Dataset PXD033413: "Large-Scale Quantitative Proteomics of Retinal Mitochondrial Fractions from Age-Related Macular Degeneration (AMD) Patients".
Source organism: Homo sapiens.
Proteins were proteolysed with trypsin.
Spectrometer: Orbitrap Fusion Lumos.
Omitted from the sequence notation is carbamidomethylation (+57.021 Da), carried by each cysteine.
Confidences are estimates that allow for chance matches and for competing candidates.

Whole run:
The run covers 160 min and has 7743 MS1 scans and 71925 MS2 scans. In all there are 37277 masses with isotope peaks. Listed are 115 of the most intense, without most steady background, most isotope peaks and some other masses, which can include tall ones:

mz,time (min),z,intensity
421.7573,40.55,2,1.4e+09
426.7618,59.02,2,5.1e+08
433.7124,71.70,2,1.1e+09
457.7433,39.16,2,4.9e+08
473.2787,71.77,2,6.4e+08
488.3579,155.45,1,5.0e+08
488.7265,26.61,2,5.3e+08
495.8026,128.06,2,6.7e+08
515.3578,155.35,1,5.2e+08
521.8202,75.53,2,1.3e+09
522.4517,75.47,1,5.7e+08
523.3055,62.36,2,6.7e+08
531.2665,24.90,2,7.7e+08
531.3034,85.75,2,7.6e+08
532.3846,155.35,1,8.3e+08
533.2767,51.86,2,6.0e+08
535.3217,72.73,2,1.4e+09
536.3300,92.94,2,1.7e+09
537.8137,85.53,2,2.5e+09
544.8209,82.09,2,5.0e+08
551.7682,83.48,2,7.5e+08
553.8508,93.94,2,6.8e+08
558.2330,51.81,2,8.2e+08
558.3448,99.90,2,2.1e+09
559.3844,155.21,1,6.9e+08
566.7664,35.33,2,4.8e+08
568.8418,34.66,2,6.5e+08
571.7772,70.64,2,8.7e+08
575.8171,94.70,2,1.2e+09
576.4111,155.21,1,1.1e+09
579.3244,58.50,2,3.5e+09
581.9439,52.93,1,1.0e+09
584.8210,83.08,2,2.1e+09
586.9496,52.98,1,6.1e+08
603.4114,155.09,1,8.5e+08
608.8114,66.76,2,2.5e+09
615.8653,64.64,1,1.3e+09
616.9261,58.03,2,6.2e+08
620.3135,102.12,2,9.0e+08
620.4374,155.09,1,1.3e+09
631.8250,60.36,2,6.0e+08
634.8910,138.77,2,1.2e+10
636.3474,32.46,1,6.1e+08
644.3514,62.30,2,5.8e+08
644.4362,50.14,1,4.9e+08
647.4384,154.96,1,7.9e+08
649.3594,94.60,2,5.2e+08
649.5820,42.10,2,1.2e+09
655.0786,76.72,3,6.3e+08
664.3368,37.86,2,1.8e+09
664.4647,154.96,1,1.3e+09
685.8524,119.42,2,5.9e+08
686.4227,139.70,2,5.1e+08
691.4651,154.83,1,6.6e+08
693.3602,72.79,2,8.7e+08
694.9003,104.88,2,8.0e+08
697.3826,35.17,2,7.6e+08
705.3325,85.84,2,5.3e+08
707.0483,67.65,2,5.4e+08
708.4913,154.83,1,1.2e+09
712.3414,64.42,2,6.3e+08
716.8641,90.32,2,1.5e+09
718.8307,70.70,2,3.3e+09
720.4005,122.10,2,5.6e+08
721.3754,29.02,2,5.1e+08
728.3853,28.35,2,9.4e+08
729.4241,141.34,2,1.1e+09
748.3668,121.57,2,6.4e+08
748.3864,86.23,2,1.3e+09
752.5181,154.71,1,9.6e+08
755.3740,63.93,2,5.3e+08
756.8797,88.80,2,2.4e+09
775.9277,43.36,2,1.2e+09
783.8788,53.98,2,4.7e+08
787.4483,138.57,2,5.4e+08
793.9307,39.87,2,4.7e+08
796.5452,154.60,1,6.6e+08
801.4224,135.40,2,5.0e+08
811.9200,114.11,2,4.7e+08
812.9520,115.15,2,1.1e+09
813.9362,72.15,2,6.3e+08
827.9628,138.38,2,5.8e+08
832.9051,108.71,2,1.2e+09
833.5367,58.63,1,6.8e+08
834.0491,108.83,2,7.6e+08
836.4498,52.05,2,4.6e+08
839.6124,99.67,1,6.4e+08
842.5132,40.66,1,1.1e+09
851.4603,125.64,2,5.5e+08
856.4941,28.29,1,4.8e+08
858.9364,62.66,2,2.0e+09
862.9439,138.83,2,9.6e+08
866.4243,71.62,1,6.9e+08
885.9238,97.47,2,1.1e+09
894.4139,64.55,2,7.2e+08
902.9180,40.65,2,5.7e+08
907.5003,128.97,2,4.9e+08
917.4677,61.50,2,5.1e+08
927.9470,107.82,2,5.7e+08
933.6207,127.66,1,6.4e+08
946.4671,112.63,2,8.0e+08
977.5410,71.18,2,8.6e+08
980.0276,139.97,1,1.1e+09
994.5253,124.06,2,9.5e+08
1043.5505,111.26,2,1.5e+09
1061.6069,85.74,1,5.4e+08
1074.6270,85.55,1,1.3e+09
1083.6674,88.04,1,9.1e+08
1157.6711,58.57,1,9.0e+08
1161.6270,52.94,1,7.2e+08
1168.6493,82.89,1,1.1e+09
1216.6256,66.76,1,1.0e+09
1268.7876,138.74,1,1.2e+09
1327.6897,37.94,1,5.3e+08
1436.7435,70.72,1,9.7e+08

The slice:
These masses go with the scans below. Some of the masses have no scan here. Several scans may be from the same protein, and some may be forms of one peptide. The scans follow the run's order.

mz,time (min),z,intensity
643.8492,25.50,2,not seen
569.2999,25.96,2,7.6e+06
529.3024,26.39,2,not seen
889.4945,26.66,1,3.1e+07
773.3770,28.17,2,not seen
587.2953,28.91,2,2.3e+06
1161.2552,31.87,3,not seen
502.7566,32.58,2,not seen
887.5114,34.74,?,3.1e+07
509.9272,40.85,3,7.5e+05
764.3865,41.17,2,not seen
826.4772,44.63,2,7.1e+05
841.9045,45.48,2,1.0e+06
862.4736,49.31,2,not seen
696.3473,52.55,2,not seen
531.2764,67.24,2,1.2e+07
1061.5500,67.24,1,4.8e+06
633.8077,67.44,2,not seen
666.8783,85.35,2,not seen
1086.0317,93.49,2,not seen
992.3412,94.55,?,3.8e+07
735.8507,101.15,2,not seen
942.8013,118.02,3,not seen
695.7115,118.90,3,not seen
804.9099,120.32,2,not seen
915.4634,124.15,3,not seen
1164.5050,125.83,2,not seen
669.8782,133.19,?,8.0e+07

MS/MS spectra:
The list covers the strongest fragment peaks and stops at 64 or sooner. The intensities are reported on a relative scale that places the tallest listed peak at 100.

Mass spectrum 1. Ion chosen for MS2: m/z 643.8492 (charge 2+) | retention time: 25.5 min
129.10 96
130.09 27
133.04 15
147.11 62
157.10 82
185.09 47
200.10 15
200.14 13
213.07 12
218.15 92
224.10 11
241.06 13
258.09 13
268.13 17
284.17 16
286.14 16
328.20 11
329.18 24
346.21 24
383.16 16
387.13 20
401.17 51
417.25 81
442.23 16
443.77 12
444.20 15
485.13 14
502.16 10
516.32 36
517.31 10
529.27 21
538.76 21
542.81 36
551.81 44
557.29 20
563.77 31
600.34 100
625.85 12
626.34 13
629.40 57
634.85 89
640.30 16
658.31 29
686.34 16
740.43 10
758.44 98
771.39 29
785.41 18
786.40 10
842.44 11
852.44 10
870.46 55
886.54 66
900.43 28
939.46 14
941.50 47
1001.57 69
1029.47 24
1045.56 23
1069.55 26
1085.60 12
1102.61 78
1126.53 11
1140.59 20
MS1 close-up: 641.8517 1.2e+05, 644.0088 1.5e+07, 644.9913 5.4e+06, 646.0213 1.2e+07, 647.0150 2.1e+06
Sequences that fit: {"SPTDKELVAQAK": "99%"}
Source protein: Bcl-2-related ovarian killer protein (BOK, Q9UMX3)
Matched peaks:
129.10 96 y1-H2O
130.09 27 y1-NH3
133.04 15 n/a
147.11 62 y1
157.10 82 a2
185.09 47 b2
200.10 15 AQ internal
200.14 13 y2-H2O
213.07 12 n/a
218.15 92 y2
224.10 11 n/a
241.06 13 n/a
258.09 13 n/a
268.13 17 b3-H2O
284.17 16 n/a
286.14 16 b3
328.20 11 y3-H2O
329.18 24 y3-NH3
346.21 24 y3
383.16 16 b4-H2O
387.13 20 n/a
401.17 51 b4
417.25 81 y4
442.23 16 PTDK internal
443.77 12 y8 2+
444.20 15 n/a
485.13 14 n/a
502.16 10 n/a
516.32 36 y5
517.31 10 n/a
529.27 21 b5
538.76 21 n/a
542.81 36 y10-H2O 2+
551.81 44 y10 2+
557.29 20 n/a
563.77 31 n/a
600.34 100 y11 2+
625.85 12 n/a
626.34 13 n/a
629.40 57 y6
634.85 89 parent-H2O 2+
640.30 16 b6-H2O
658.31 29 b6
686.34 16 n/a
740.43 10 y7-H2O
758.44 98 y7
771.39 29 b7
785.41 18 n/a
786.40 10 n/a
842.44 11 n/a
852.44 10 b8-H2O
870.46 55 b8
886.54 66 y8
900.43 28 n/a
939.46 14 n/a
941.50 47 b9
1001.57 69 y9
1029.47 24 n/a
1045.56 23 n/a
1069.55 26 b10
1085.60 12 n/a
1102.61 78 y10
1126.53 11 n/a
1140.59 20 b11

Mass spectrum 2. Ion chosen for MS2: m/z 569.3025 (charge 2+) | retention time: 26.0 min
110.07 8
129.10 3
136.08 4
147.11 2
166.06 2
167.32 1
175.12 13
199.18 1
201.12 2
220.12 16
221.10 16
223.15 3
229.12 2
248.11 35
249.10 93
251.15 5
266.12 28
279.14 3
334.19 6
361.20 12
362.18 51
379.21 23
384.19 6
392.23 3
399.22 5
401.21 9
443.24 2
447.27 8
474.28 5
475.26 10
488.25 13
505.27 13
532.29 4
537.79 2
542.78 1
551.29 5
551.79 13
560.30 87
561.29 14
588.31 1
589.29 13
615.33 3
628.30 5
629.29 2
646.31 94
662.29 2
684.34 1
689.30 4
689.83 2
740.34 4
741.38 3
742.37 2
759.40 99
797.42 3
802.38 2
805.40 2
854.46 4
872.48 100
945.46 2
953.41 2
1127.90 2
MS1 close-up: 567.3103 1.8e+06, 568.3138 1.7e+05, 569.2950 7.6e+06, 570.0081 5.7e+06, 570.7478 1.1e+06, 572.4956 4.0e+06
Sequences that fit: {"QHLLGTSPER": "99%"}
Source protein: Protein THEM6 (THEM6, Q8WUY1)
Matched peaks:
110.07 8 imm H
129.10 3 n/a
136.08 4 n/a
147.11 2 n/a
166.06 2 n/a
167.32 1 n/a
175.12 13 y1
199.18 1 n/a
201.12 2 n/a
220.12 16 n/a
221.10 16 n/a
223.15 3 HL-CO internal
229.12 2 n/a
248.11 35 b2-H2O
249.10 93 b2-NH3
251.15 5 HL internal
266.12 28 b2
279.14 3 n/a
334.19 6 n/a
361.20 12 b3-H2O
362.18 51 b3-NH3
379.21 23 b3
384.19 6 y3-NH3
392.23 3 n/a
399.22 5 n/a
401.21 9 y3
443.24 2 n/a
447.27 8 n/a
474.28 5 b4-H2O
475.26 10 b4-NH3
488.25 13 y4
505.27 13 y9 2+
532.29 4 b5-NH3
537.79 2 n/a
542.78 1 n/a
551.29 5 n/a
551.79 13 n/a
560.30 87 parent-H2O 2+
561.29 14 n/a
588.31 1 n/a
589.29 13 y5
615.33 3 n/a
628.30 5 y6-H2O
629.29 2 y6-NH3
646.31 94 y6
662.29 2 n/a
684.34 1 n/a
689.30 4 n/a
689.83 2 n/a
740.34 4 n/a
741.38 3 n/a
742.37 2 y7-NH3
759.40 99 y7
797.42 3 n/a
802.38 2 n/a
805.40 2 n/a
854.46 4 n/a
872.48 100 y8
945.46 2 n/a
953.41 2 n/a
1127.90 2 n/a

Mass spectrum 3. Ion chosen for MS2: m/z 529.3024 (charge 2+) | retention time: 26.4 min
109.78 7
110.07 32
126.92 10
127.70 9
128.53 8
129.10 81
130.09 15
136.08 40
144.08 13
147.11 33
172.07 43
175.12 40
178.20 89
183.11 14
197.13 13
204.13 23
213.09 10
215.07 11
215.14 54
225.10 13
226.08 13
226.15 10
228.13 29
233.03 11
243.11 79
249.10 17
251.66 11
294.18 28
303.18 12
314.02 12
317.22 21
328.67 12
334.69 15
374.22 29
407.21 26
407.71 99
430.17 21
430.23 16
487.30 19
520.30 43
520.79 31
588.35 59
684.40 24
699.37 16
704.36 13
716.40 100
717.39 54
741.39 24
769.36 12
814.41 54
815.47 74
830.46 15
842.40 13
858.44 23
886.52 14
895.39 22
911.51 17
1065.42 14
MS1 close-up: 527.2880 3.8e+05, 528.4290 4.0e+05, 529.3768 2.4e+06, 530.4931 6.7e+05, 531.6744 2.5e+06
Sequences that fit: {"QVIREDLGK": "98%"}
Source protein: AarF domain-containing protein kinase 1 (ADCK1, Q86TW2)
Matched peaks:
109.78 7 n/a
110.07 32 n/a
126.92 10 n/a
127.70 9 n/a
128.53 8 n/a
129.10 81 y1-H2O
130.09 15 y1-NH3
136.08 40 n/a
144.08 13 n/a
147.11 33 y1
172.07 43 n/a
175.12 40 n/a
178.20 89 n/a
183.11 14 n/a
197.13 13 n/a
204.13 23 y2
213.09 10 n/a
215.07 11 n/a
215.14 54 n/a
225.10 13 n/a
226.08 13 n/a
226.15 10 n/a
228.13 29 b2
233.03 11 n/a
243.11 79 n/a
249.10 17 n/a
251.66 11 n/a
294.18 28 n/a
303.18 12 n/a
314.02 12 n/a
317.22 21 y3
328.67 12 n/a
334.69 15 n/a
374.22 29 n/a
407.21 26 n/a
407.71 99 n/a
430.17 21 n/a
430.23 16 n/a
487.30 19 n/a
520.30 43 parent-H2O 2+
520.79 31 parent-NH3 2+
588.35 59 n/a
684.40 24 n/a
699.37 16 y6-H2O
704.36 13 n/a
716.40 100 n/a
717.39 54 y6
741.39 24 b6
769.36 12 n/a
814.41 54 n/a
815.47 74 n/a
830.46 15 n/a
842.40 13 n/a
858.44 23 n/a
886.52 14 n/a
895.39 22 n/a
911.51 17 n/a
1065.42 14 n/a

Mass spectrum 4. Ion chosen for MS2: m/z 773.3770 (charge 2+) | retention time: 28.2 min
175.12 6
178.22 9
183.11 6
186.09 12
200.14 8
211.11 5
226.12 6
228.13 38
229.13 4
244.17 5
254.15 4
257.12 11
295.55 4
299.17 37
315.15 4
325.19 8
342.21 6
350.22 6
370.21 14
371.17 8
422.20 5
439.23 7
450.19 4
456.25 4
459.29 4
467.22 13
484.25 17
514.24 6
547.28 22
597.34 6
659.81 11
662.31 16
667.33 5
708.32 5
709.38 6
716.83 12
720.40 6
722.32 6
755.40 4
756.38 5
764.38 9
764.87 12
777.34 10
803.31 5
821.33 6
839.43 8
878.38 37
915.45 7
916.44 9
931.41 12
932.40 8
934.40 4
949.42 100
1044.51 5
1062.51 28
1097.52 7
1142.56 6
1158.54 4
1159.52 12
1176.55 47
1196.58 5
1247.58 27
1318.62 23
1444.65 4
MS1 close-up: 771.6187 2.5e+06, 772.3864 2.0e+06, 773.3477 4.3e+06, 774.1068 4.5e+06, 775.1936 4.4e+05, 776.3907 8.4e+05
Sequences that fit: {"INAANIATDDERDK": "99%"}
Source protein: Sodium/potassium-transporting ATPase subunit beta-2 (ATP1B2, P14415)
Matched peaks:
175.12 6 n/a
178.22 9 n/a
183.11 6 n/a
186.09 12 NA internal
200.14 8 a2
211.11 5 b2-NH3
226.12 6 n/a
228.13 38 b2
229.13 4 n/a
244.17 5 n/a
254.15 4 n/a
257.12 11 NAA internal
295.55 4 n/a
299.17 37 b3
315.15 4 n/a
325.19 8 n/a
342.21 6 a4
350.22 6 n/a
370.21 14 b4
371.17 8 NAAN internal
422.20 5 n/a
439.23 7 n/a
450.19 4 n/a
456.25 4 a5
459.29 4 n/a
467.22 13 b5-NH3
484.25 17 b5
514.24 6 n/a
547.28 22 y4
597.34 6 b6
659.81 11 y12 2+
662.31 16 y5
667.33 5 n/a
708.32 5 y13-NH3 2+
709.38 6 n/a
716.83 12 y13 2+
720.40 6 n/a
722.32 6 n/a
755.40 4 n/a
756.38 5 n/a
764.38 9 parent-H2O 2+
764.87 12 parent-H2O 2+ M+1
777.34 10 y6
803.31 5 n/a
821.33 6 n/a
839.43 8 n/a
878.38 37 y7
915.45 7 n/a
916.44 9 n/a
931.41 12 y8-H2O
932.40 8 n/a
934.40 4 n/a
949.42 100 y8
1044.51 5 n/a
1062.51 28 y9
1097.52 7 n/a
1142.56 6 n/a
1158.54 4 y10-H2O
1159.52 12 y10-NH3
1176.55 47 y10
1196.58 5 n/a
1247.58 27 y11
1318.62 23 y12
1444.65 4 n/a

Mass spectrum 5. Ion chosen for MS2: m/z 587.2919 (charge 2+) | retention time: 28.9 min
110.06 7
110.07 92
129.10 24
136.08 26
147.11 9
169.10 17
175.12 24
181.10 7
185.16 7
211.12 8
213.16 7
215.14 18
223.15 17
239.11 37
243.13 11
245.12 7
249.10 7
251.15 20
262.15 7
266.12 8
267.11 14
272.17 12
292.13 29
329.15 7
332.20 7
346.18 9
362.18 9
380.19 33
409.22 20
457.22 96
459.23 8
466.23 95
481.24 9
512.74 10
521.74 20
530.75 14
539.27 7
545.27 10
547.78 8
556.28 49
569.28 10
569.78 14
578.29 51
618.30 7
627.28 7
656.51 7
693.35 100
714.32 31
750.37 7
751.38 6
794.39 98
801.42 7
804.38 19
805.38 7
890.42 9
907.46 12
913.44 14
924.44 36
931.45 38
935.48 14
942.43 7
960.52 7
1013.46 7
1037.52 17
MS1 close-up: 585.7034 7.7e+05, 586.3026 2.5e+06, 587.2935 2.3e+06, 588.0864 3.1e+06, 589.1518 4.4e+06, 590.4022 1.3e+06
Sequences that fit: {"LEHTHFFSR": "99%"}
Source protein: Ester hydrolase C11orf54 (C11orf54, Q9H0W9)
Matched peaks:
110.06 7 n/a
110.07 92 imm H
129.10 24 n/a
136.08 26 n/a
147.11 9 n/a
169.10 17 n/a
175.12 24 y1
181.10 7 n/a
185.16 7 n/a
211.12 8 HT-CO internal
213.16 7 n/a
215.14 18 a2
223.15 17 n/a
239.11 37 HT internal
243.13 11 b2
245.12 7 y2-NH3
249.10 7 EH-H2O internal
251.15 20 n/a
262.15 7 y2
266.12 8 n/a
267.11 14 EH internal
272.17 12 n/a
292.13 29 n/a
329.15 7 n/a
332.20 7 n/a
346.18 9 n/a
362.18 9 b3-H2O
380.19 33 b3
409.22 20 y3
457.22 96 y7-H2O 2+
459.23 8 n/a
466.23 95 y7 2+
481.24 9 b4
512.74 10 n/a
521.74 20 y8-H2O 2+
530.75 14 y8 2+
539.27 7 n/a
545.27 10 n/a
547.78 8 n/a
556.28 49 y4
569.28 10 n/a
569.78 14 n/a
578.29 51 parent-H2O 2+
618.30 7 b5
627.28 7 n/a
656.51 7 n/a
693.35 100 y5
714.32 31 n/a
750.37 7 n/a
751.38 6 n/a
794.39 98 y6
801.42 7 n/a
804.38 19 n/a
805.38 7 n/a
890.42 9 n/a
907.46 12 n/a
913.44 14 y7-H2O
924.44 36 n/a
931.45 38 y7
935.48 14 n/a
942.43 7 n/a
960.52 7 n/a
1013.46 7 n/a
1037.52 17 n/a

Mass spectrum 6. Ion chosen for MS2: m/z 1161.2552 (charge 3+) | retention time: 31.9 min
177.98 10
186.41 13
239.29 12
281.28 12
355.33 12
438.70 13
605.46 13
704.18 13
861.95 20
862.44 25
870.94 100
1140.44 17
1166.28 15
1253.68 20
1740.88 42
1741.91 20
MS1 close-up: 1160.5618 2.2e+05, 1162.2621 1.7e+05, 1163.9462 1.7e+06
Sequences that fit: no peptide assigned

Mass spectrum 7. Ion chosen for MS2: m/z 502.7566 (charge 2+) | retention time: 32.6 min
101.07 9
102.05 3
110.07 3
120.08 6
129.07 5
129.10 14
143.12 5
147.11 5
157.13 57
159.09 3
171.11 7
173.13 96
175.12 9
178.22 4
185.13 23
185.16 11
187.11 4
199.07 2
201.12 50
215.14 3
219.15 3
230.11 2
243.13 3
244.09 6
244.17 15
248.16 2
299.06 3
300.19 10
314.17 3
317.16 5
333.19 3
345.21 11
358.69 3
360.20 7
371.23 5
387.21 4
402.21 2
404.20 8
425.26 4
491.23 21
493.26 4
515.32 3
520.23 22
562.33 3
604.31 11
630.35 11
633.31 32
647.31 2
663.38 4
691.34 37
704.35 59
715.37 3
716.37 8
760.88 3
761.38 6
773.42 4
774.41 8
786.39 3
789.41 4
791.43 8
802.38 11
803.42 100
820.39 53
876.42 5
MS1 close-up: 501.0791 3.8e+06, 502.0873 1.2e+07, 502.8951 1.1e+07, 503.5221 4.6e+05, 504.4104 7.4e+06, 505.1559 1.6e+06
Sequences that fit: {"ALESLSCPK": "99%"}
Source protein: GDH/6PGL endoplasmic bifunctional protein (H6PD, O95479)
Matched peaks:
101.07 9 n/a
102.05 3 imm E
110.07 3 n/a
120.08 6 n/a
129.07 5 n/a
129.10 14 y1-H2O
143.12 5 n/a
147.11 5 y1
157.13 57 a2
159.09 3 n/a
171.11 7 n/a
173.13 96 n/a
175.12 9 n/a
178.22 4 n/a
185.13 23 b2
185.16 11 n/a
187.11 4 n/a
199.07 2 n/a
201.12 50 n/a
215.14 3 n/a
219.15 3 n/a
230.11 2 n/a
243.13 3 n/a
244.09 6 n/a
244.17 15 y2
248.16 2 n/a
299.06 3 n/a
300.19 10 n/a
314.17 3 b3
317.16 5 n/a
333.19 3 n/a
345.21 11 n/a
358.69 3 n/a
360.20 7 n/a
371.23 5 n/a
387.21 4 n/a
402.21 2 n/a
404.20 8 y3
425.26 4 n/a
491.23 21 y4
493.26 4 n/a
515.32 3 n/a
520.23 22 n/a
562.33 3 n/a
604.31 11 y5
630.35 11 n/a
633.31 32 n/a
647.31 2 n/a
663.38 4 n/a
691.34 37 y6
704.35 59 n/a
715.37 3 n/a
716.37 8 n/a
760.88 3 n/a
761.38 6 n/a
773.42 4 n/a
774.41 8 n/a
786.39 3 n/a
789.41 4 n/a
791.43 8 n/a
802.38 11 y7-H2O
803.42 100 n/a
820.39 53 y7
876.42 5 n/a
Another precursor seems to contribute: TVVALCGQR (2+), giving 175.12: y1 | 201.12: b2 | 300.19: b3 | 371.23: b4 | 520.23: y4 | 633.31: y5 | 704.35: y6 | 803.42: y7

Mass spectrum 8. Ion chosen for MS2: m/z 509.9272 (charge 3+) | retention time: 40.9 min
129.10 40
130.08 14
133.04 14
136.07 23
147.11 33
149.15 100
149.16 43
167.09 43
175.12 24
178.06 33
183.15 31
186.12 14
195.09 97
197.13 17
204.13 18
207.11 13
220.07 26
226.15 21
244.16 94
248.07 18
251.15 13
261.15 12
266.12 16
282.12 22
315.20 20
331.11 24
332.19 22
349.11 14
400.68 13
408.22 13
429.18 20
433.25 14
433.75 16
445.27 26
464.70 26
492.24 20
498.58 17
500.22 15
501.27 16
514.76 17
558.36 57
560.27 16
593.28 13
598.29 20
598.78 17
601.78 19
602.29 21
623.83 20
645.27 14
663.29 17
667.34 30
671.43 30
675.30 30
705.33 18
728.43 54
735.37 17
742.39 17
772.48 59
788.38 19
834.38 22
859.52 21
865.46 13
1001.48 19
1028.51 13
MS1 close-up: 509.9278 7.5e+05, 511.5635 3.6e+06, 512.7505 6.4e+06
Sequences that fit: {"GHSFSFHGAALTAPK": "99%"}
Source protein: GDH/6PGL endoplasmic bifunctional protein (H6PD, O95479)
Matched peaks:
129.10 40 y1-H2O
130.08 14 y1-NH3
133.04 14 n/a
136.07 23 n/a
147.11 33 y1
149.15 100 n/a
149.16 43 n/a
167.09 43 a2
175.12 24 n/a
178.06 33 n/a
183.15 31 n/a
186.12 14 n/a
195.09 97 b2
197.13 17 n/a
204.13 18 n/a
207.11 13 n/a
220.07 26 n/a
226.15 21 y2-H2O
244.16 94 y2
248.07 18 n/a
251.15 13 n/a
261.15 12 n/a
266.12 16 HGA internal
282.12 22 b3
315.20 20 y3
331.11 24 n/a
332.19 22 n/a
349.11 14 n/a
400.68 13 b7 2+
408.22 13 n/a
429.18 20 b4
433.25 14 y9 2+
433.75 16 y9 2+ M+1
445.27 26 n/a
464.70 26 b9 2+
492.24 20 n/a
498.58 17 n/a
500.22 15 b10 2+
501.27 16 n/a
514.76 17 n/a
558.36 57 n/a
560.27 16 n/a
593.28 13 n/a
598.29 20 b12-H2O 2+
598.78 17 n/a
601.78 19 n/a
602.29 21 n/a
623.83 20 y12 2+
645.27 14 b6-H2O
663.29 17 b6
667.34 30 y13 2+
671.43 30 n/a
675.30 30 n/a
705.33 18 n/a
728.43 54 y8
735.37 17 n/a
742.39 17 n/a
772.48 59 n/a
788.38 19 n/a
834.38 22 n/a
859.52 21 n/a
865.46 13 n/a
1001.48 19 n/a
1028.51 13 n/a
Another precursor seems to contribute: CSTILLQGK (2+), giving 204.13: y2 | 248.07: b2 | 445.27: y4 | 558.36: y5 | 772.48: y7 | 859.52: y8

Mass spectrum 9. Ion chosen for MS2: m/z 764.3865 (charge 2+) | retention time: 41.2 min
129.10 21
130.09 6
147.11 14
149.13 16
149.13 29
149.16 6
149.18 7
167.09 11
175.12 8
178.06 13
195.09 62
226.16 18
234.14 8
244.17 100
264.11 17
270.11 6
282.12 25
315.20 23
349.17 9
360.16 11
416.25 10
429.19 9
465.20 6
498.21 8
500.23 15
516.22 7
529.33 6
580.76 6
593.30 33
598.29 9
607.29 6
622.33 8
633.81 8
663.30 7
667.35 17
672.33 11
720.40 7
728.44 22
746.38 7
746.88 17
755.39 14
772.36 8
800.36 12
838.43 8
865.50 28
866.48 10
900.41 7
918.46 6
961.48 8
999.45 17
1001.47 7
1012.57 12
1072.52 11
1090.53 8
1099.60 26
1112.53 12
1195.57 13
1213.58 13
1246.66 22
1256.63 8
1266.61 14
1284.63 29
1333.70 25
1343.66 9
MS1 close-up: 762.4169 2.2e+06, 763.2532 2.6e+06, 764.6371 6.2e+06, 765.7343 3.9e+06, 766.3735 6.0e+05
Same neutral mass as scan 8, at another charge and at about the same time. Recurring here: scan 8's b4, b6, b10 2+, y1, y2, y3, y8 and y13 2+.
Sequences that fit: {"GHSFSFHGAALTAPK": "99%"}
Source protein: GDH/6PGL endoplasmic bifunctional protein (H6PD, O95479)
Matched peaks:
129.10 21 y1-H2O
130.09 6 y1-NH3
147.11 14 y1
149.13 16 n/a
149.13 29 n/a
149.16 6 n/a
149.18 7 n/a
167.09 11 a2
175.12 8 n/a
178.06 13 n/a
195.09 62 b2
226.16 18 y2-H2O
234.14 8 n/a
244.17 100 y2
264.11 17 b3-H2O
270.11 6 n/a
282.12 25 b3
315.20 23 y3
349.17 9 n/a
360.16 11 n/a
416.25 10 y4
429.19 9 b4
465.20 6 n/a
498.21 8 b5-H2O
500.23 15 b10 2+
516.22 7 b5
529.33 6 y5
580.76 6 n/a
593.30 33 n/a
598.29 9 b12-H2O 2+
607.29 6 b12 2+
622.33 8 n/a
633.81 8 b13-H2O 2+
663.30 7 b6
667.35 17 y13 2+
672.33 11 n/a
720.40 7 n/a
728.44 22 y8
746.38 7 n/a
746.88 17 n/a
755.39 14 parent-H2O 2+
772.36 8 a7
800.36 12 b7
838.43 8 n/a
865.50 28 y9
866.48 10 n/a
900.41 7 n/a
918.46 6 n/a
961.48 8 n/a
999.45 17 b10
1001.47 7 n/a
1012.57 12 y10
1072.52 11 n/a
1090.53 8 n/a
1099.60 26 y11
1112.53 12 b11
1195.57 13 b12-H2O
1213.58 13 b12
1246.66 22 y12
1256.63 8 n/a
1266.61 14 b13-H2O
1284.63 29 b13
1333.70 25 y13
1343.66 9 n/a

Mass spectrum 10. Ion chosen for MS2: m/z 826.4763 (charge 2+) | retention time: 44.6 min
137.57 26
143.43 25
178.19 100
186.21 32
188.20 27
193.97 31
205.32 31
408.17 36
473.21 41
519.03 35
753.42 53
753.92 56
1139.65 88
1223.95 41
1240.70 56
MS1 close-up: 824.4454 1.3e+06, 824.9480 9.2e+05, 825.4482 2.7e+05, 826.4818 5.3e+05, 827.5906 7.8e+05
Sequences that fit: {"RNSDLLLLVDTHKK": "90%"}
Source protein: Protein GOLM2 (GOLM2, Q6P4E1)
Matched peaks:
137.57 26 n/a
143.43 25 n/a
178.19 100 n/a
186.21 32 n/a
188.20 27 n/a
193.97 31 n/a
205.32 31 n/a
408.17 36 n/a
473.21 41 b4
519.03 35 n/a
753.42 53 b13 2+
753.92 56 b13 2+ M+1
1139.65 88 b10
1223.95 41 n/a
1240.70 56 b11

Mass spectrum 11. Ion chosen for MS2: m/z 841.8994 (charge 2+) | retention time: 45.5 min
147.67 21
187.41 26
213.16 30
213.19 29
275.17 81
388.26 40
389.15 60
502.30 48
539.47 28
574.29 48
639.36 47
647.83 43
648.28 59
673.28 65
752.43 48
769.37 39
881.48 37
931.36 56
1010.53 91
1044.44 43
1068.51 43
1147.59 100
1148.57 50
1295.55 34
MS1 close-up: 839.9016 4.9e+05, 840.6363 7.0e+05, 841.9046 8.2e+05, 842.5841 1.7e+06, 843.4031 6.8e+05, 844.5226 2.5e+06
Sequences that fit: {"AGMEFHEELHNLGAK": "99%"}
Source protein: Inactive phospholipase C-like protein 1 (PLCL1, Q15111)
Matched peaks:
147.67 21 n/a
187.41 26 n/a
213.16 30 n/a
213.19 29 n/a
275.17 81 y3
388.26 40 y4
389.15 60 b4
502.30 48 y5
539.47 28 n/a
574.29 48 y10 2+
639.36 47 y6
647.83 43 y11 2+
648.28 59 b11 2+
673.28 65 b6
752.43 48 y7
769.37 39 y13-NH3 2+
881.48 37 y8
931.36 56 b8
1010.53 91 y9
1044.44 43 b9
1068.51 43 n/a
1147.59 100 y10
1148.57 50 n/a
1295.55 34 b11

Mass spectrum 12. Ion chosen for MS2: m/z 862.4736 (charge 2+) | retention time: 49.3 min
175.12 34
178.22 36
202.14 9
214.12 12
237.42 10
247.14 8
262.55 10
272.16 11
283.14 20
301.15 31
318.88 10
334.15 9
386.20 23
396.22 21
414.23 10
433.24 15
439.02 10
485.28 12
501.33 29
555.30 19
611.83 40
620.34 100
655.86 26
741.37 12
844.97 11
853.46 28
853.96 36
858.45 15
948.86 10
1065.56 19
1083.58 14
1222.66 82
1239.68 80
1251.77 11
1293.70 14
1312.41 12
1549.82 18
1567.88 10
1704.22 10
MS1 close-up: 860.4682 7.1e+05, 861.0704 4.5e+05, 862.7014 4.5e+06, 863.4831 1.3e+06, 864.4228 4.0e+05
Sequences that fit: {"VNSLAPGPISGTEGLRR": "90%"}
Source protein: Peroxisomal 2,4-dienoyl-CoA reductase [(3E)-enoyl-CoA-producing] (DECR2, Q9NUI1)
Matched peaks:
175.12 34 y1
178.22 36 n/a
202.14 9 n/a
214.12 12 b2
237.42 10 n/a
247.14 8 n/a
262.55 10 n/a
272.16 11 SLA internal
283.14 20 b3-H2O
301.15 31 b3
318.88 10 n/a
334.15 9 n/a
386.20 23 NSLA internal
396.22 21 b4-H2O
414.23 10 b4
433.24 15 n/a
439.02 10 n/a
485.28 12 b5
501.33 29 y4
555.30 19 n/a
611.83 40 y12-NH3 2+
620.34 100 y12 2+
655.86 26 y13 2+
741.37 12 n/a
844.97 11 n/a
853.46 28 parent-H2O 2+
853.96 36 parent-NH3 2+
858.45 15 y8-NH3
948.86 10 n/a
1065.56 19 n/a
1083.58 14 n/a
1222.66 82 y12-NH3
1239.68 80 y12
1251.77 11 n/a
1293.70 14 y13-NH3
1312.41 12 n/a
1549.82 18 b16
1567.88 10 n/a
1704.22 10 n/a

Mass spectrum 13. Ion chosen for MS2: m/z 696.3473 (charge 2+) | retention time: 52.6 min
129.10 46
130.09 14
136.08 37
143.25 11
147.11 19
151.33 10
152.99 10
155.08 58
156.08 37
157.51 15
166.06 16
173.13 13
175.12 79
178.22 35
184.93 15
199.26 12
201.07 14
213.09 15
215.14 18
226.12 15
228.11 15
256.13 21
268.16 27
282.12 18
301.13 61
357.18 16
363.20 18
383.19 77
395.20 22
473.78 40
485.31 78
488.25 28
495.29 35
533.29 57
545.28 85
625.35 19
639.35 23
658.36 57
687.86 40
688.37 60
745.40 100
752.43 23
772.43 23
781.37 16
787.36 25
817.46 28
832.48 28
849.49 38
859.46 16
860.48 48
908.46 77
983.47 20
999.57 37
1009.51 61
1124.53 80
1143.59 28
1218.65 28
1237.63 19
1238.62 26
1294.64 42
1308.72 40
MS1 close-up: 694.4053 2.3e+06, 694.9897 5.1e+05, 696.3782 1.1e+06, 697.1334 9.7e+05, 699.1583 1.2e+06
Sequences that fit: {"PGLDTYSLGGGGAAR": "99%"}
Source protein: Alpha-N-acetylglucosaminidase (NAGLU, P54802)
Matched peaks:
129.10 46 n/a
130.09 14 n/a
136.08 37 imm Y
143.25 11 n/a
147.11 19 n/a
151.33 10 n/a
152.99 10 n/a
155.08 58 b2
156.08 37 n/a
157.51 15 n/a
166.06 16 n/a
173.13 13 n/a
175.12 79 y1
178.22 35 n/a
184.93 15 n/a
199.26 12 n/a
201.07 14 n/a
213.09 15 n/a
215.14 18 n/a
226.12 15 n/a
228.11 15 n/a
256.13 21 n/a
268.16 27 b3
282.12 18 n/a
301.13 61 n/a
357.18 16 n/a
363.20 18 n/a
383.19 77 b4
395.20 22 n/a
473.78 40 n/a
485.31 78 n/a
488.25 28 y6
495.29 35 n/a
533.29 57 n/a
545.28 85 y7
625.35 19 n/a
639.35 23 n/a
658.36 57 y8
687.86 40 n/a
688.37 60 n/a
745.40 100 y9
752.43 23 n/a
772.43 23 n/a
781.37 16 n/a
787.36 25 n/a
817.46 28 n/a
832.48 28 n/a
849.49 38 n/a
859.46 16 n/a
860.48 48 n/a
908.46 77 y10
983.47 20 n/a
999.57 37 n/a
1009.51 61 y11
1124.53 80 y12
1143.59 28 n/a
1218.65 28 n/a
1237.63 19 y13
1238.62 26 n/a
1294.64 42 y14
1308.72 40 n/a

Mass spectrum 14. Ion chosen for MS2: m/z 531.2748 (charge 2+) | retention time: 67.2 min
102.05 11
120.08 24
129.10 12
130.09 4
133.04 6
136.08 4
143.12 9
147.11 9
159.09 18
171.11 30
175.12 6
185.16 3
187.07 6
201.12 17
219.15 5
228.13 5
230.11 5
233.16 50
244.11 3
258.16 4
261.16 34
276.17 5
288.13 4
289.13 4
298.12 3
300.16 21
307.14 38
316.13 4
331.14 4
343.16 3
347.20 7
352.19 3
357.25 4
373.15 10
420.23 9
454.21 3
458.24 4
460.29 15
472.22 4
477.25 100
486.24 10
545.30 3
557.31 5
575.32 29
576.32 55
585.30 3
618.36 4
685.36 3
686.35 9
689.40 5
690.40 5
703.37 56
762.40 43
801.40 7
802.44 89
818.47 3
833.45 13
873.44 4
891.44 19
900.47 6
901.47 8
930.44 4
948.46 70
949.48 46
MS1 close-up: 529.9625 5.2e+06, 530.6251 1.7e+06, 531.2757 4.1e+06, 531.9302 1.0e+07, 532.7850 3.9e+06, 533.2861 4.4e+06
Sequences that fit: {"LGEWVGLCK": "99%"}
Source protein: Small ribosomal subunit protein eS12 (RPS12, P25398)
Matched peaks:
102.05 11 imm E
120.08 24 n/a
129.10 12 y1-H2O
130.09 4 y1-NH3
133.04 6 imm C(cam)
136.08 4 n/a
143.12 9 a2
147.11 9 y1
159.09 18 imm W
171.11 30 b2
175.12 6 n/a
185.16 3 n/a
187.07 6 GE internal
201.12 17 n/a
219.15 5 n/a
228.13 5 n/a
230.11 5 n/a
233.16 50 n/a
244.11 3 n/a
258.16 4 n/a
261.16 34 n/a
276.17 5 n/a
288.13 4 EW-CO internal
289.13 4 y2-H2O
298.12 3 EW-H2O internal
300.16 21 b3
307.14 38 y2
316.13 4 EW internal
331.14 4 GLC internal
343.16 3 n/a
347.20 7 n/a
352.19 3 n/a
357.25 4 n/a
373.15 10 GEW internal
420.23 9 y3
454.21 3 n/a
458.24 4 a4
460.29 15 n/a
472.22 4 GEWV internal
477.25 100 y4
486.24 10 b4
545.30 3 n/a
557.31 5 a5
575.32 29 n/a
576.32 55 y5
585.30 3 b5
618.36 4 n/a
685.36 3 n/a
686.35 9 n/a
689.40 5 n/a
690.40 5 n/a
703.37 56 n/a
762.40 43 y6
801.40 7 n/a
802.44 89 n/a
818.47 3 n/a
833.45 13 n/a
873.44 4 y7-H2O
891.44 19 y7
900.47 6 n/a
901.47 8 n/a
930.44 4 y8-H2O
948.46 70 y8
949.48 46 n/a

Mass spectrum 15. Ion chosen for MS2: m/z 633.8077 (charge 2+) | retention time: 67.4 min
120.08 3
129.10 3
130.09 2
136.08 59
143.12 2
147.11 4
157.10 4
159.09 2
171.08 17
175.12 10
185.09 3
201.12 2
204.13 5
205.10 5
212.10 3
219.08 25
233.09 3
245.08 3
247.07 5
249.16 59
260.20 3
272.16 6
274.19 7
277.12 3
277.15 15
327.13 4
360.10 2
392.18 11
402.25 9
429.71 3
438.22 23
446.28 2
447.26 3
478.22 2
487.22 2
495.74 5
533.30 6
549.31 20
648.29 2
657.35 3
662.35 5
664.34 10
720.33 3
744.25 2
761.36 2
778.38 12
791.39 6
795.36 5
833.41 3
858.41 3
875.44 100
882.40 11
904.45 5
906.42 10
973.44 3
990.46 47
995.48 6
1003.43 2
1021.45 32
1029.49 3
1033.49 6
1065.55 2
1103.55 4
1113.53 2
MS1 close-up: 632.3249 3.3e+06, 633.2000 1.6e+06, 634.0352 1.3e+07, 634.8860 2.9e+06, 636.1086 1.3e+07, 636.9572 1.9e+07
Sequences that fit: {"YLDPNDFGAVR": "99%"}
Source protein: AarF domain-containing protein kinase 1 (ADCK1, Q86TW2)
Matched peaks:
120.08 3 imm F
129.10 3 n/a
130.09 2 n/a
136.08 59 imm Y
143.12 2 n/a
147.11 4 n/a
157.10 4 n/a
159.09 2 n/a
171.08 17 n/a
175.12 10 y1
185.09 3 n/a
201.12 2 n/a
204.13 5 n/a
205.10 5 n/a
212.10 3 PN internal
219.08 25 n/a
233.09 3 n/a
245.08 3 n/a
247.07 5 n/a
249.16 59 a2
260.20 3 n/a
272.16 6 n/a
274.19 7 y2
277.12 3 n/a
277.15 15 b2
327.13 4 DPN internal
360.10 2 n/a
392.18 11 b3
402.25 9 y4
429.71 3 y8-NH3 2+
438.22 23 y8 2+
446.28 2 n/a
447.26 3 n/a
478.22 2 n/a
487.22 2 y9-NH3 2+
495.74 5 y9 2+
533.30 6 n/a
549.31 20 y5
648.29 2 n/a
657.35 3 n/a
662.35 5 n/a
664.34 10 y6
720.33 3 n/a
744.25 2 n/a
761.36 2 y7-NH3
778.38 12 y7
791.39 6 n/a
795.36 5 n/a
833.41 3 n/a
858.41 3 y8-NH3
875.44 100 y8
882.40 11 n/a
904.45 5 n/a
906.42 10 n/a
973.44 3 y9-NH3
990.46 47 y9
995.48 6 n/a
1003.43 2 n/a
1021.45 32 n/a
1029.49 3 n/a
1033.49 6 n/a
1065.55 2 n/a
1103.55 4 y10
1113.53 2 n/a
Another precursor seems to contribute: DMDDEESWIK (2+), giving 147.11: y1 | 247.07: b2 | 260.20: y2 | 446.28: y3 | 662.35: y5 | 791.39: y6 | 906.42: y7 | 1021.45: y8

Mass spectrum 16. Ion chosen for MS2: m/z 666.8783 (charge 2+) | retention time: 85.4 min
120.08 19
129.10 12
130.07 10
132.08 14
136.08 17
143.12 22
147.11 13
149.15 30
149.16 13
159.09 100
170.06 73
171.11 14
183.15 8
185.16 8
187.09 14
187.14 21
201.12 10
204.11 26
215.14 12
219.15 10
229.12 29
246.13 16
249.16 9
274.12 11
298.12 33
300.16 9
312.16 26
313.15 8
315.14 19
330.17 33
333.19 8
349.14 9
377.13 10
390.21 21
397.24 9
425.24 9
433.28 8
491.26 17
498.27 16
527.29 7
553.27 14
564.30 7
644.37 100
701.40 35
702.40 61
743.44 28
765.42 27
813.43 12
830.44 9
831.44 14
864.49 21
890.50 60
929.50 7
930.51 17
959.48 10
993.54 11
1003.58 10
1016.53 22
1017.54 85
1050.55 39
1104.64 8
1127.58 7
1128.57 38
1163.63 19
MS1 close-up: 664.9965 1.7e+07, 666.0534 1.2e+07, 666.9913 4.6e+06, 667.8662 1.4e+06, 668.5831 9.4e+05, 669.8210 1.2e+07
Sequences that fit: {"LDTIFVPNTGKK": "99%"}
Source protein: Non-selective voltage-gated ion channel VDAC3 (VDAC3, Q9Y277)
Matched peaks:
120.08 19 imm F
129.10 12 y1-H2O
130.07 10 n/a
132.08 14 n/a
136.08 17 n/a
143.12 22 n/a
147.11 13 y1
149.15 30 n/a
149.16 13 n/a
159.09 100 n/a
170.06 73 n/a
171.11 14 n/a
183.15 8 n/a
185.16 8 n/a
187.09 14 n/a
187.14 21 n/a
201.12 10 a2
204.11 26 n/a
215.14 12 n/a
219.15 10 n/a
229.12 29 b2
246.13 16 n/a
249.16 9 n/a
274.12 11 n/a
298.12 33 n/a
300.16 9 n/a
312.16 26 b3-H2O
313.15 8 PNT internal
315.14 19 n/a
330.17 33 b3
333.19 8 n/a
349.14 9 n/a
377.13 10 n/a
390.21 21 n/a
397.24 9 n/a
425.24 9 b4-H2O
433.28 8 y4
491.26 17 n/a
498.27 16 PNTGK internal
527.29 7 n/a
553.27 14 n/a
564.30 7 n/a
644.37 100 y6
701.40 35 n/a
702.40 61 n/a
743.44 28 y7
765.42 27 n/a
813.43 12 n/a
830.44 9 n/a
831.44 14 n/a
864.49 21 n/a
890.50 60 y8
929.50 7 n/a
930.51 17 n/a
959.48 10 n/a
993.54 11 n/a
1003.58 10 y9
1016.53 22 n/a
1017.54 85 n/a
1050.55 39 n/a
1104.64 8 y10
1127.58 7 n/a
1128.57 38 n/a
1163.63 19 n/a

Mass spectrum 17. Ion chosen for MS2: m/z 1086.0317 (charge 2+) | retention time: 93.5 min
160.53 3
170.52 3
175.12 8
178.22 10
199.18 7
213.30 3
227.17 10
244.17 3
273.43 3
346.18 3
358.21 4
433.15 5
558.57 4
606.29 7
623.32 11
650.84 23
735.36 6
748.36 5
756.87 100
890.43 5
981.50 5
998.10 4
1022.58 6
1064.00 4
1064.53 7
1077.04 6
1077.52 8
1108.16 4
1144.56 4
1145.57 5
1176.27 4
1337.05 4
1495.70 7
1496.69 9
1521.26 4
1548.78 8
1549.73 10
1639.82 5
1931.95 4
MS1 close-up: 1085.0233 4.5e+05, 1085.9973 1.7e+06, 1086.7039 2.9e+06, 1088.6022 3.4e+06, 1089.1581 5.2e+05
Sequences that fit: {"LIMWDPDRYGTTVPYTSR": "90%"}
Source protein: MAGUK p55 subfamily member 2 (MPP2, Q14168)
Matched peaks:
160.53 3 n/a
170.52 3 n/a
175.12 8 y1
178.22 10 n/a
199.18 7 a2
213.30 3 n/a
227.17 10 b2
244.17 3 n/a
273.43 3 n/a
346.18 3 y3-NH3
358.21 4 b3
433.15 5 MWD internal
558.57 4 n/a
606.29 7 y5-NH3
623.32 11 y5
650.84 23 y11 2+
735.36 6 n/a
748.36 5 y13-NH3 2+
756.87 100 y13 2+
890.43 5 n/a
981.50 5 y9
998.10 4 n/a
1022.58 6 n/a
1064.00 4 n/a
1064.53 7 n/a
1077.04 6 parent-H2O 2+
1077.52 8 parent-NH3 2+
1108.16 4 n/a
1144.56 4 y10
1145.57 5 y10 M+1
1176.27 4 n/a
1337.05 4 n/a
1495.70 7 n/a
1496.69 9 n/a
1521.26 4 n/a
1548.78 8 n/a
1549.73 10 n/a
1639.82 5 n/a
1931.95 4 n/a

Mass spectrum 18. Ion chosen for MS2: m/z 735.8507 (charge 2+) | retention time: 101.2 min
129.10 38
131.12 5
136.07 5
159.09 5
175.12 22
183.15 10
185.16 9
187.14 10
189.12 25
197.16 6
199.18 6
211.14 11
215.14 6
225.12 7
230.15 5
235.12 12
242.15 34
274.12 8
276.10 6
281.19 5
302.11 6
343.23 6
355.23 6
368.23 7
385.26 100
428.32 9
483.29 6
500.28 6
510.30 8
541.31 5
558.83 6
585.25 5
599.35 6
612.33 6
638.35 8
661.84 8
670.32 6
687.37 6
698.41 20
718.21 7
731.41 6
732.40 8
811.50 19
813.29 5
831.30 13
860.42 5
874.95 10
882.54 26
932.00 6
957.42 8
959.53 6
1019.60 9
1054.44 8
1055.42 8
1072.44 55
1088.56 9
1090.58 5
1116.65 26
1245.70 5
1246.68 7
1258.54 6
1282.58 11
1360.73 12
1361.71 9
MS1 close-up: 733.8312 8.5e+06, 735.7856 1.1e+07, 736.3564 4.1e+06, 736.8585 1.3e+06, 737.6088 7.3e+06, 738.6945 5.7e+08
Sequences that fit: {"LQLQEDDDDPLIG": "99%"}
Source protein: Bis(5'-adenosyl)-triphosphatase ENPP4 (ENPP4, Q9Y6X5)
Matched peaks:
129.10 38 n/a
131.12 5 n/a
136.07 5 n/a
159.09 5 n/a
175.12 22 n/a
183.15 10 n/a
185.16 9 n/a
187.14 10 n/a
189.12 25 y2
197.16 6 n/a
199.18 6 n/a
211.14 11 n/a
215.14 6 n/a
225.12 7 b2-NH3
230.15 5 n/a
235.12 12 n/a
242.15 34 b2
274.12 8 n/a
276.10 6 n/a
281.19 5 n/a
302.11 6 n/a
343.23 6 n/a
355.23 6 b3
368.23 7 n/a
385.26 100 n/a
428.32 9 n/a
483.29 6 b4
500.28 6 n/a
510.30 8 n/a
541.31 5 n/a
558.83 6 n/a
585.25 5 n/a
599.35 6 n/a
612.33 6 b5
638.35 8 n/a
661.84 8 n/a
670.32 6 n/a
687.37 6 n/a
698.41 20 n/a
718.21 7 n/a
731.41 6 n/a
732.40 8 n/a
811.50 19 n/a
813.29 5 n/a
831.30 13 n/a
860.42 5 n/a
874.95 10 n/a
882.54 26 n/a
932.00 6 n/a
957.42 8 b8
959.53 6 n/a
1019.60 9 n/a
1054.44 8 b9-H2O
1055.42 8 b9-NH3
1072.44 55 b9
1088.56 9 n/a
1090.58 5 n/a
1116.65 26 n/a
1245.70 5 n/a
1246.68 7 n/a
1258.54 6 n/a
1282.58 11 b11
1360.73 12 n/a
1361.71 9 n/a

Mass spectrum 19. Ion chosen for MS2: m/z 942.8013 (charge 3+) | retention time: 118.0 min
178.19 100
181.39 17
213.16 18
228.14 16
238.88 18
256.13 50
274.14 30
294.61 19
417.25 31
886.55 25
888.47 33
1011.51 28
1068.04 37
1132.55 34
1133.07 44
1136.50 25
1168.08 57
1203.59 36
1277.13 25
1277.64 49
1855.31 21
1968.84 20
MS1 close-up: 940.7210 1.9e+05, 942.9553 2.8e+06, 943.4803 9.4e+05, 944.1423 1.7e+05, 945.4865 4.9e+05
Sequences that fit: {"SSVFAAEIMDAFDRSPTDKELVAQAK": "90%"}
Source protein: Bcl-2-related ovarian killer protein (BOK, Q9UMX3)
Matched peaks:
178.19 100 n/a
181.39 17 n/a
213.16 18 LV internal
228.14 16 n/a
238.88 18 n/a
256.13 50 b3-H2O
274.14 30 b3
294.61 19 n/a
417.25 31 y4
886.55 25 y8
888.47 33 y16 2+
1011.51 28 y18 2+
1068.04 37 y19 2+
1132.55 34 y20 2+
1133.07 44 n/a
1136.50 25 n/a
1168.08 57 y21 2+
1203.59 36 y22 2+
1277.13 25 y23 2+
1277.64 49 n/a
1855.31 21 n/a
1968.84 20 n/a

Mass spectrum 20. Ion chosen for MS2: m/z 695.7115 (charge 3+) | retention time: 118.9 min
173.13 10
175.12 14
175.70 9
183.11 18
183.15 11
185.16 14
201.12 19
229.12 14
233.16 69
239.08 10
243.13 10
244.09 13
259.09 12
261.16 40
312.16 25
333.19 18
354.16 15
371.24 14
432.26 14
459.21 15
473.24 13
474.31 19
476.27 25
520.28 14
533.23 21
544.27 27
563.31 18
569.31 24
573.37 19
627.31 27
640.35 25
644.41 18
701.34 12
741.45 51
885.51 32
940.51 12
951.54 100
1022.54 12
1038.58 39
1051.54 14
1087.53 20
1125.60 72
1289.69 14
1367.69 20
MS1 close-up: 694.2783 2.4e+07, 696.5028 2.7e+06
Sequences that fit: {"[Gln->pyro-Glu]-QLVFHIGHGDLGSPAVLVSR": "90%"}
Source protein: GDH/6PGL endoplasmic bifunctional protein (H6PD, O95479)
Matched peaks:
173.13 10 n/a
175.12 14 y1
175.70 9 n/a
183.11 18 n/a
183.15 11 n/a
185.16 14 n/a
201.12 19 n/a
229.12 14 n/a
233.16 69 n/a
239.08 10 n/a
243.13 10 n/a
244.09 13 n/a
259.09 12 n/a
261.16 40 n/a
312.16 25 n/a
333.19 18 n/a
354.16 15 n/a
371.24 14 y7 2+
432.26 14 n/a
459.21 15 n/a
473.24 13 n/a
474.31 19 y4
476.27 25 n/a
520.28 14 n/a
533.23 21 n/a
544.27 27 b10 2+
563.31 18 n/a
569.31 24 n/a
573.37 19 y5
627.31 27 n/a
640.35 25 n/a
644.41 18 y6
701.34 12 n/a
741.45 51 y7
885.51 32 y9
940.51 12 n/a
951.54 100 n/a
1022.54 12 n/a
1038.58 39 n/a
1051.54 14 n/a
1087.53 20 b10
1125.60 72 n/a
1289.69 14 y13-H2O
1367.69 20 n/a
Another precursor seems to contribute: LFETVEELSSPLTAHVTGR (3+), giving 261.16: b2 | 432.26: y4 | 569.31: y5 | 640.35: y6 | 951.54: y9 | 1125.60: y11

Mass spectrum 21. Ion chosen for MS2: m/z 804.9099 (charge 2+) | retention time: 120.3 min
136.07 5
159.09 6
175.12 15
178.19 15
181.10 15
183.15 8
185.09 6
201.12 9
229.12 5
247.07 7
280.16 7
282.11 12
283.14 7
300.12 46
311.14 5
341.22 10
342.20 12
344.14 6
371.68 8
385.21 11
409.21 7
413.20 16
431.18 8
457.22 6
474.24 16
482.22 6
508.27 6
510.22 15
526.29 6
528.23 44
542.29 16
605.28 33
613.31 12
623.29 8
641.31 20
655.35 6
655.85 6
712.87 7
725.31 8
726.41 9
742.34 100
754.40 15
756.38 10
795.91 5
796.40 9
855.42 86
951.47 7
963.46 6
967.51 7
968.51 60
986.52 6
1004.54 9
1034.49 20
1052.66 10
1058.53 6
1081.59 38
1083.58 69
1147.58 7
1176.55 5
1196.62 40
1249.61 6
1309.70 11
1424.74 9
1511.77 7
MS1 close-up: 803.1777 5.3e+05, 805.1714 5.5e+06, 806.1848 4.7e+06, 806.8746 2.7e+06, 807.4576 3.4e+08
Sequences that fit: {"PSDLDLLLHMNNAR": "99%"}
Source protein: Protein THEM6 (THEM6, Q8WUY1)
Matched peaks:
136.07 5 n/a
159.09 6 n/a
175.12 15 y1
178.19 15 n/a
181.10 15 n/a
183.15 8 n/a
185.09 6 b2
201.12 9 DL-CO internal
229.12 5 DL internal
247.07 7 n/a
280.16 7 n/a
282.11 12 b3-H2O
283.14 7 n/a
300.12 46 b3
311.14 5 n/a
341.22 10 n/a
342.20 12 LDL internal
344.14 6 DLD internal
371.68 8 n/a
385.21 11 a4
409.21 7 n/a
413.20 16 b4
431.18 8 SDLD internal
457.22 6 n/a
474.24 16 y4
482.22 6 n/a
508.27 6 n/a
510.22 15 b5-H2O
526.29 6 n/a
528.23 44 b5
542.29 16 n/a
605.28 33 y5
613.31 12 a6
623.29 8 b6-H2O
641.31 20 b6
655.35 6 y11 2+
655.85 6 y11 2+ M+1
712.87 7 y12 2+
725.31 8 y6-NH3
726.41 9 n/a
742.34 100 y6
754.40 15 b7
756.38 10 y13 2+
795.91 5 parent-H2O 2+
796.40 9 parent-NH3 2+
855.42 86 y7
951.47 7 y8-NH3
963.46 6 n/a
967.51 7 n/a
968.51 60 y8
986.52 6 b9-H2O
1004.54 9 b9
1034.49 20 n/a
1052.66 10 n/a
1058.53 6 n/a
1081.59 38 y9
1083.58 69 n/a
1147.58 7 n/a
1176.55 5 n/a
1196.62 40 y10
1249.61 6 b11
1309.70 11 y11
1424.74 9 y12
1511.77 7 y13

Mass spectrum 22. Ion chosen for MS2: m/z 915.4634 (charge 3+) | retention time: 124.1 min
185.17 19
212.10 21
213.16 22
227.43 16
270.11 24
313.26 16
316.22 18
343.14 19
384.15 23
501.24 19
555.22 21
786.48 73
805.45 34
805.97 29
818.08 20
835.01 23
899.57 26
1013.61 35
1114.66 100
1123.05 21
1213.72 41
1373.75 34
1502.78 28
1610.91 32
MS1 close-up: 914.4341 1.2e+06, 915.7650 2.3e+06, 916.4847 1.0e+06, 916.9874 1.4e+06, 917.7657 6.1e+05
Sequences that fit: {"VLQGM[Oxidation]VDDGSDDRPAGTRSVRAPVTK with an M+1 precursor": "60%"}
Source protein: Isoform 2 of PDZ and LIM domain protein 3 (PDLIM3, Q53GG5-2) (or a close relative), if the peptide is right
Matched peaks:
185.17 19 a2
212.10 21 n/a
213.16 22 b2
227.43 16 n/a
270.11 24 n/a
313.26 16 n/a
316.22 18 n/a
343.14 19 n/a
384.15 23 n/a
501.24 19 n/a
555.22 21 n/a
786.48 73 n/a
805.45 34 n/a
805.97 29 y15 2+
818.08 20 n/a
835.01 23 n/a
899.57 26 n/a
1013.61 35 y9
1114.66 100 y10
1123.05 21 n/a
1213.72 41 n/a
1373.75 34 n/a
1502.78 28 n/a
1610.91 32 y15

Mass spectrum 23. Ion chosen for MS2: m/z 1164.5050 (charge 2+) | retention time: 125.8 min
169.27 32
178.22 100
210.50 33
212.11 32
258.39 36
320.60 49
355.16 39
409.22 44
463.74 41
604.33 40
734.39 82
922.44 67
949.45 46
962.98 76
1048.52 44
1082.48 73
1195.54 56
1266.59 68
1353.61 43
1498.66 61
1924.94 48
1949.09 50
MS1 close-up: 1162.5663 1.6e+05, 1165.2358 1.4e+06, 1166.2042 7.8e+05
Sequences that fit: {"NNSYTSYTMAICGMPLDSFR": "90%"}
Source protein: Sodium-dependent phosphate transporter 1 (SLC20A1, Q8WUM9)
Matched peaks:
169.27 32 n/a
178.22 100 n/a
210.50 33 n/a
212.11 32 n/a
258.39 36 n/a
320.60 49 n/a
355.16 39 n/a
409.22 44 y3
463.74 41 n/a
604.33 40 n/a
734.39 82 y6
922.44 67 y8
949.45 46 n/a
962.98 76 n/a
1048.52 44 n/a
1082.48 73 y9
1195.54 56 y10
1266.59 68 y11
1353.61 43 n/a
1498.66 61 y13
1924.94 48 n/a
1949.09 50 n/a

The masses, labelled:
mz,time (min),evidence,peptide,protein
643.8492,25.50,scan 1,SPTDKELVAQAK,BOK
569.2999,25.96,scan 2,QHLLGTSPER,THEM6
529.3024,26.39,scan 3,QVIREDLGK,ADCK1
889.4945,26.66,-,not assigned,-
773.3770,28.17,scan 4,INAANIATDDERDK,ATP1B2
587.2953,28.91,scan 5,LEHTHFFSR,C11orf54
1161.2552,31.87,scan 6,not assigned,-
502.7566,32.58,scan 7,ALESLSCPK,H6PD
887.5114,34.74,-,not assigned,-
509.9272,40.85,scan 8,GHSFSFHGAALTAPK,H6PD
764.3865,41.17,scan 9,GHSFSFHGAALTAPK,H6PD
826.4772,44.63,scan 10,RNSDLLLLVDTHKK,GOLM2
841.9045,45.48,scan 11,AGMEFHEELHNLGAK,PLCL1
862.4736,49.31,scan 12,VNSLAPGPISGTEGLRR,DECR2
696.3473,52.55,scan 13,PGLDTYSLGGGGAAR,NAGLU
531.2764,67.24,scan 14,LGEWVGLCK,RPS12
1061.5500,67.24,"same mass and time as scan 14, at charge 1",LGEWVGLCK,RPS12
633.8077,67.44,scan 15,YLDPNDFGAVR,ADCK1
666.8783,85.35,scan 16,LDTIFVPNTGKK,VDAC3
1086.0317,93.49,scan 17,LIMWDPDRYGTTVPYTSR,MPP2
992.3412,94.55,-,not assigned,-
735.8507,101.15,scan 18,LQLQEDDDDPLIG,ENPP4
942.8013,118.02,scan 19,SSVFAAEIMDAFDRSPTDKELVAQAK,BOK
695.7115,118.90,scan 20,[Gln->pyro-Glu]-QLVFHIGHGDLGSPAVLVSR,H6PD
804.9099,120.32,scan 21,PSDLDLLLHMNNAR,THEM6
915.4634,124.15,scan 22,VLQGM[Oxidation]VDDGSDDRPAGTRSVRAPVTK with an M+1 precursor (uncertain),"PDLIM3 (or a close relative), if the peptide is right"
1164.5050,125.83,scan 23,NNSYTSYTMAICGMPLDSFR,SLC20A1
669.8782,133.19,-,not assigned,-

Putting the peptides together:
- Scans 1 and 19: 2 peptides of Bcl-2-related ovarian killer protein (BOK, Q9UMX3). These scans cover residues 7-32 of its 212 residues.
- Scans 2 and 21: 2 peptides of Protein THEM6 (THEM6, Q8WUY1). These scans cover residues 56-69 and 153-162 of its 208 residues.
- Scans 3 and 15: 2 peptides of AarF domain-containing protein kinase 1 (ADCK1, Q86TW2). These scans cover residues 28-38 and 139-147 of its 530 residues.
- Scans 7, 8, 9 and 20: 3 peptides of GDH/6PGL endoplasmic bifunctional protein (H6PD, O95479). These scans cover residues 57-71, 80-88 and 397-416 of its 791 residues.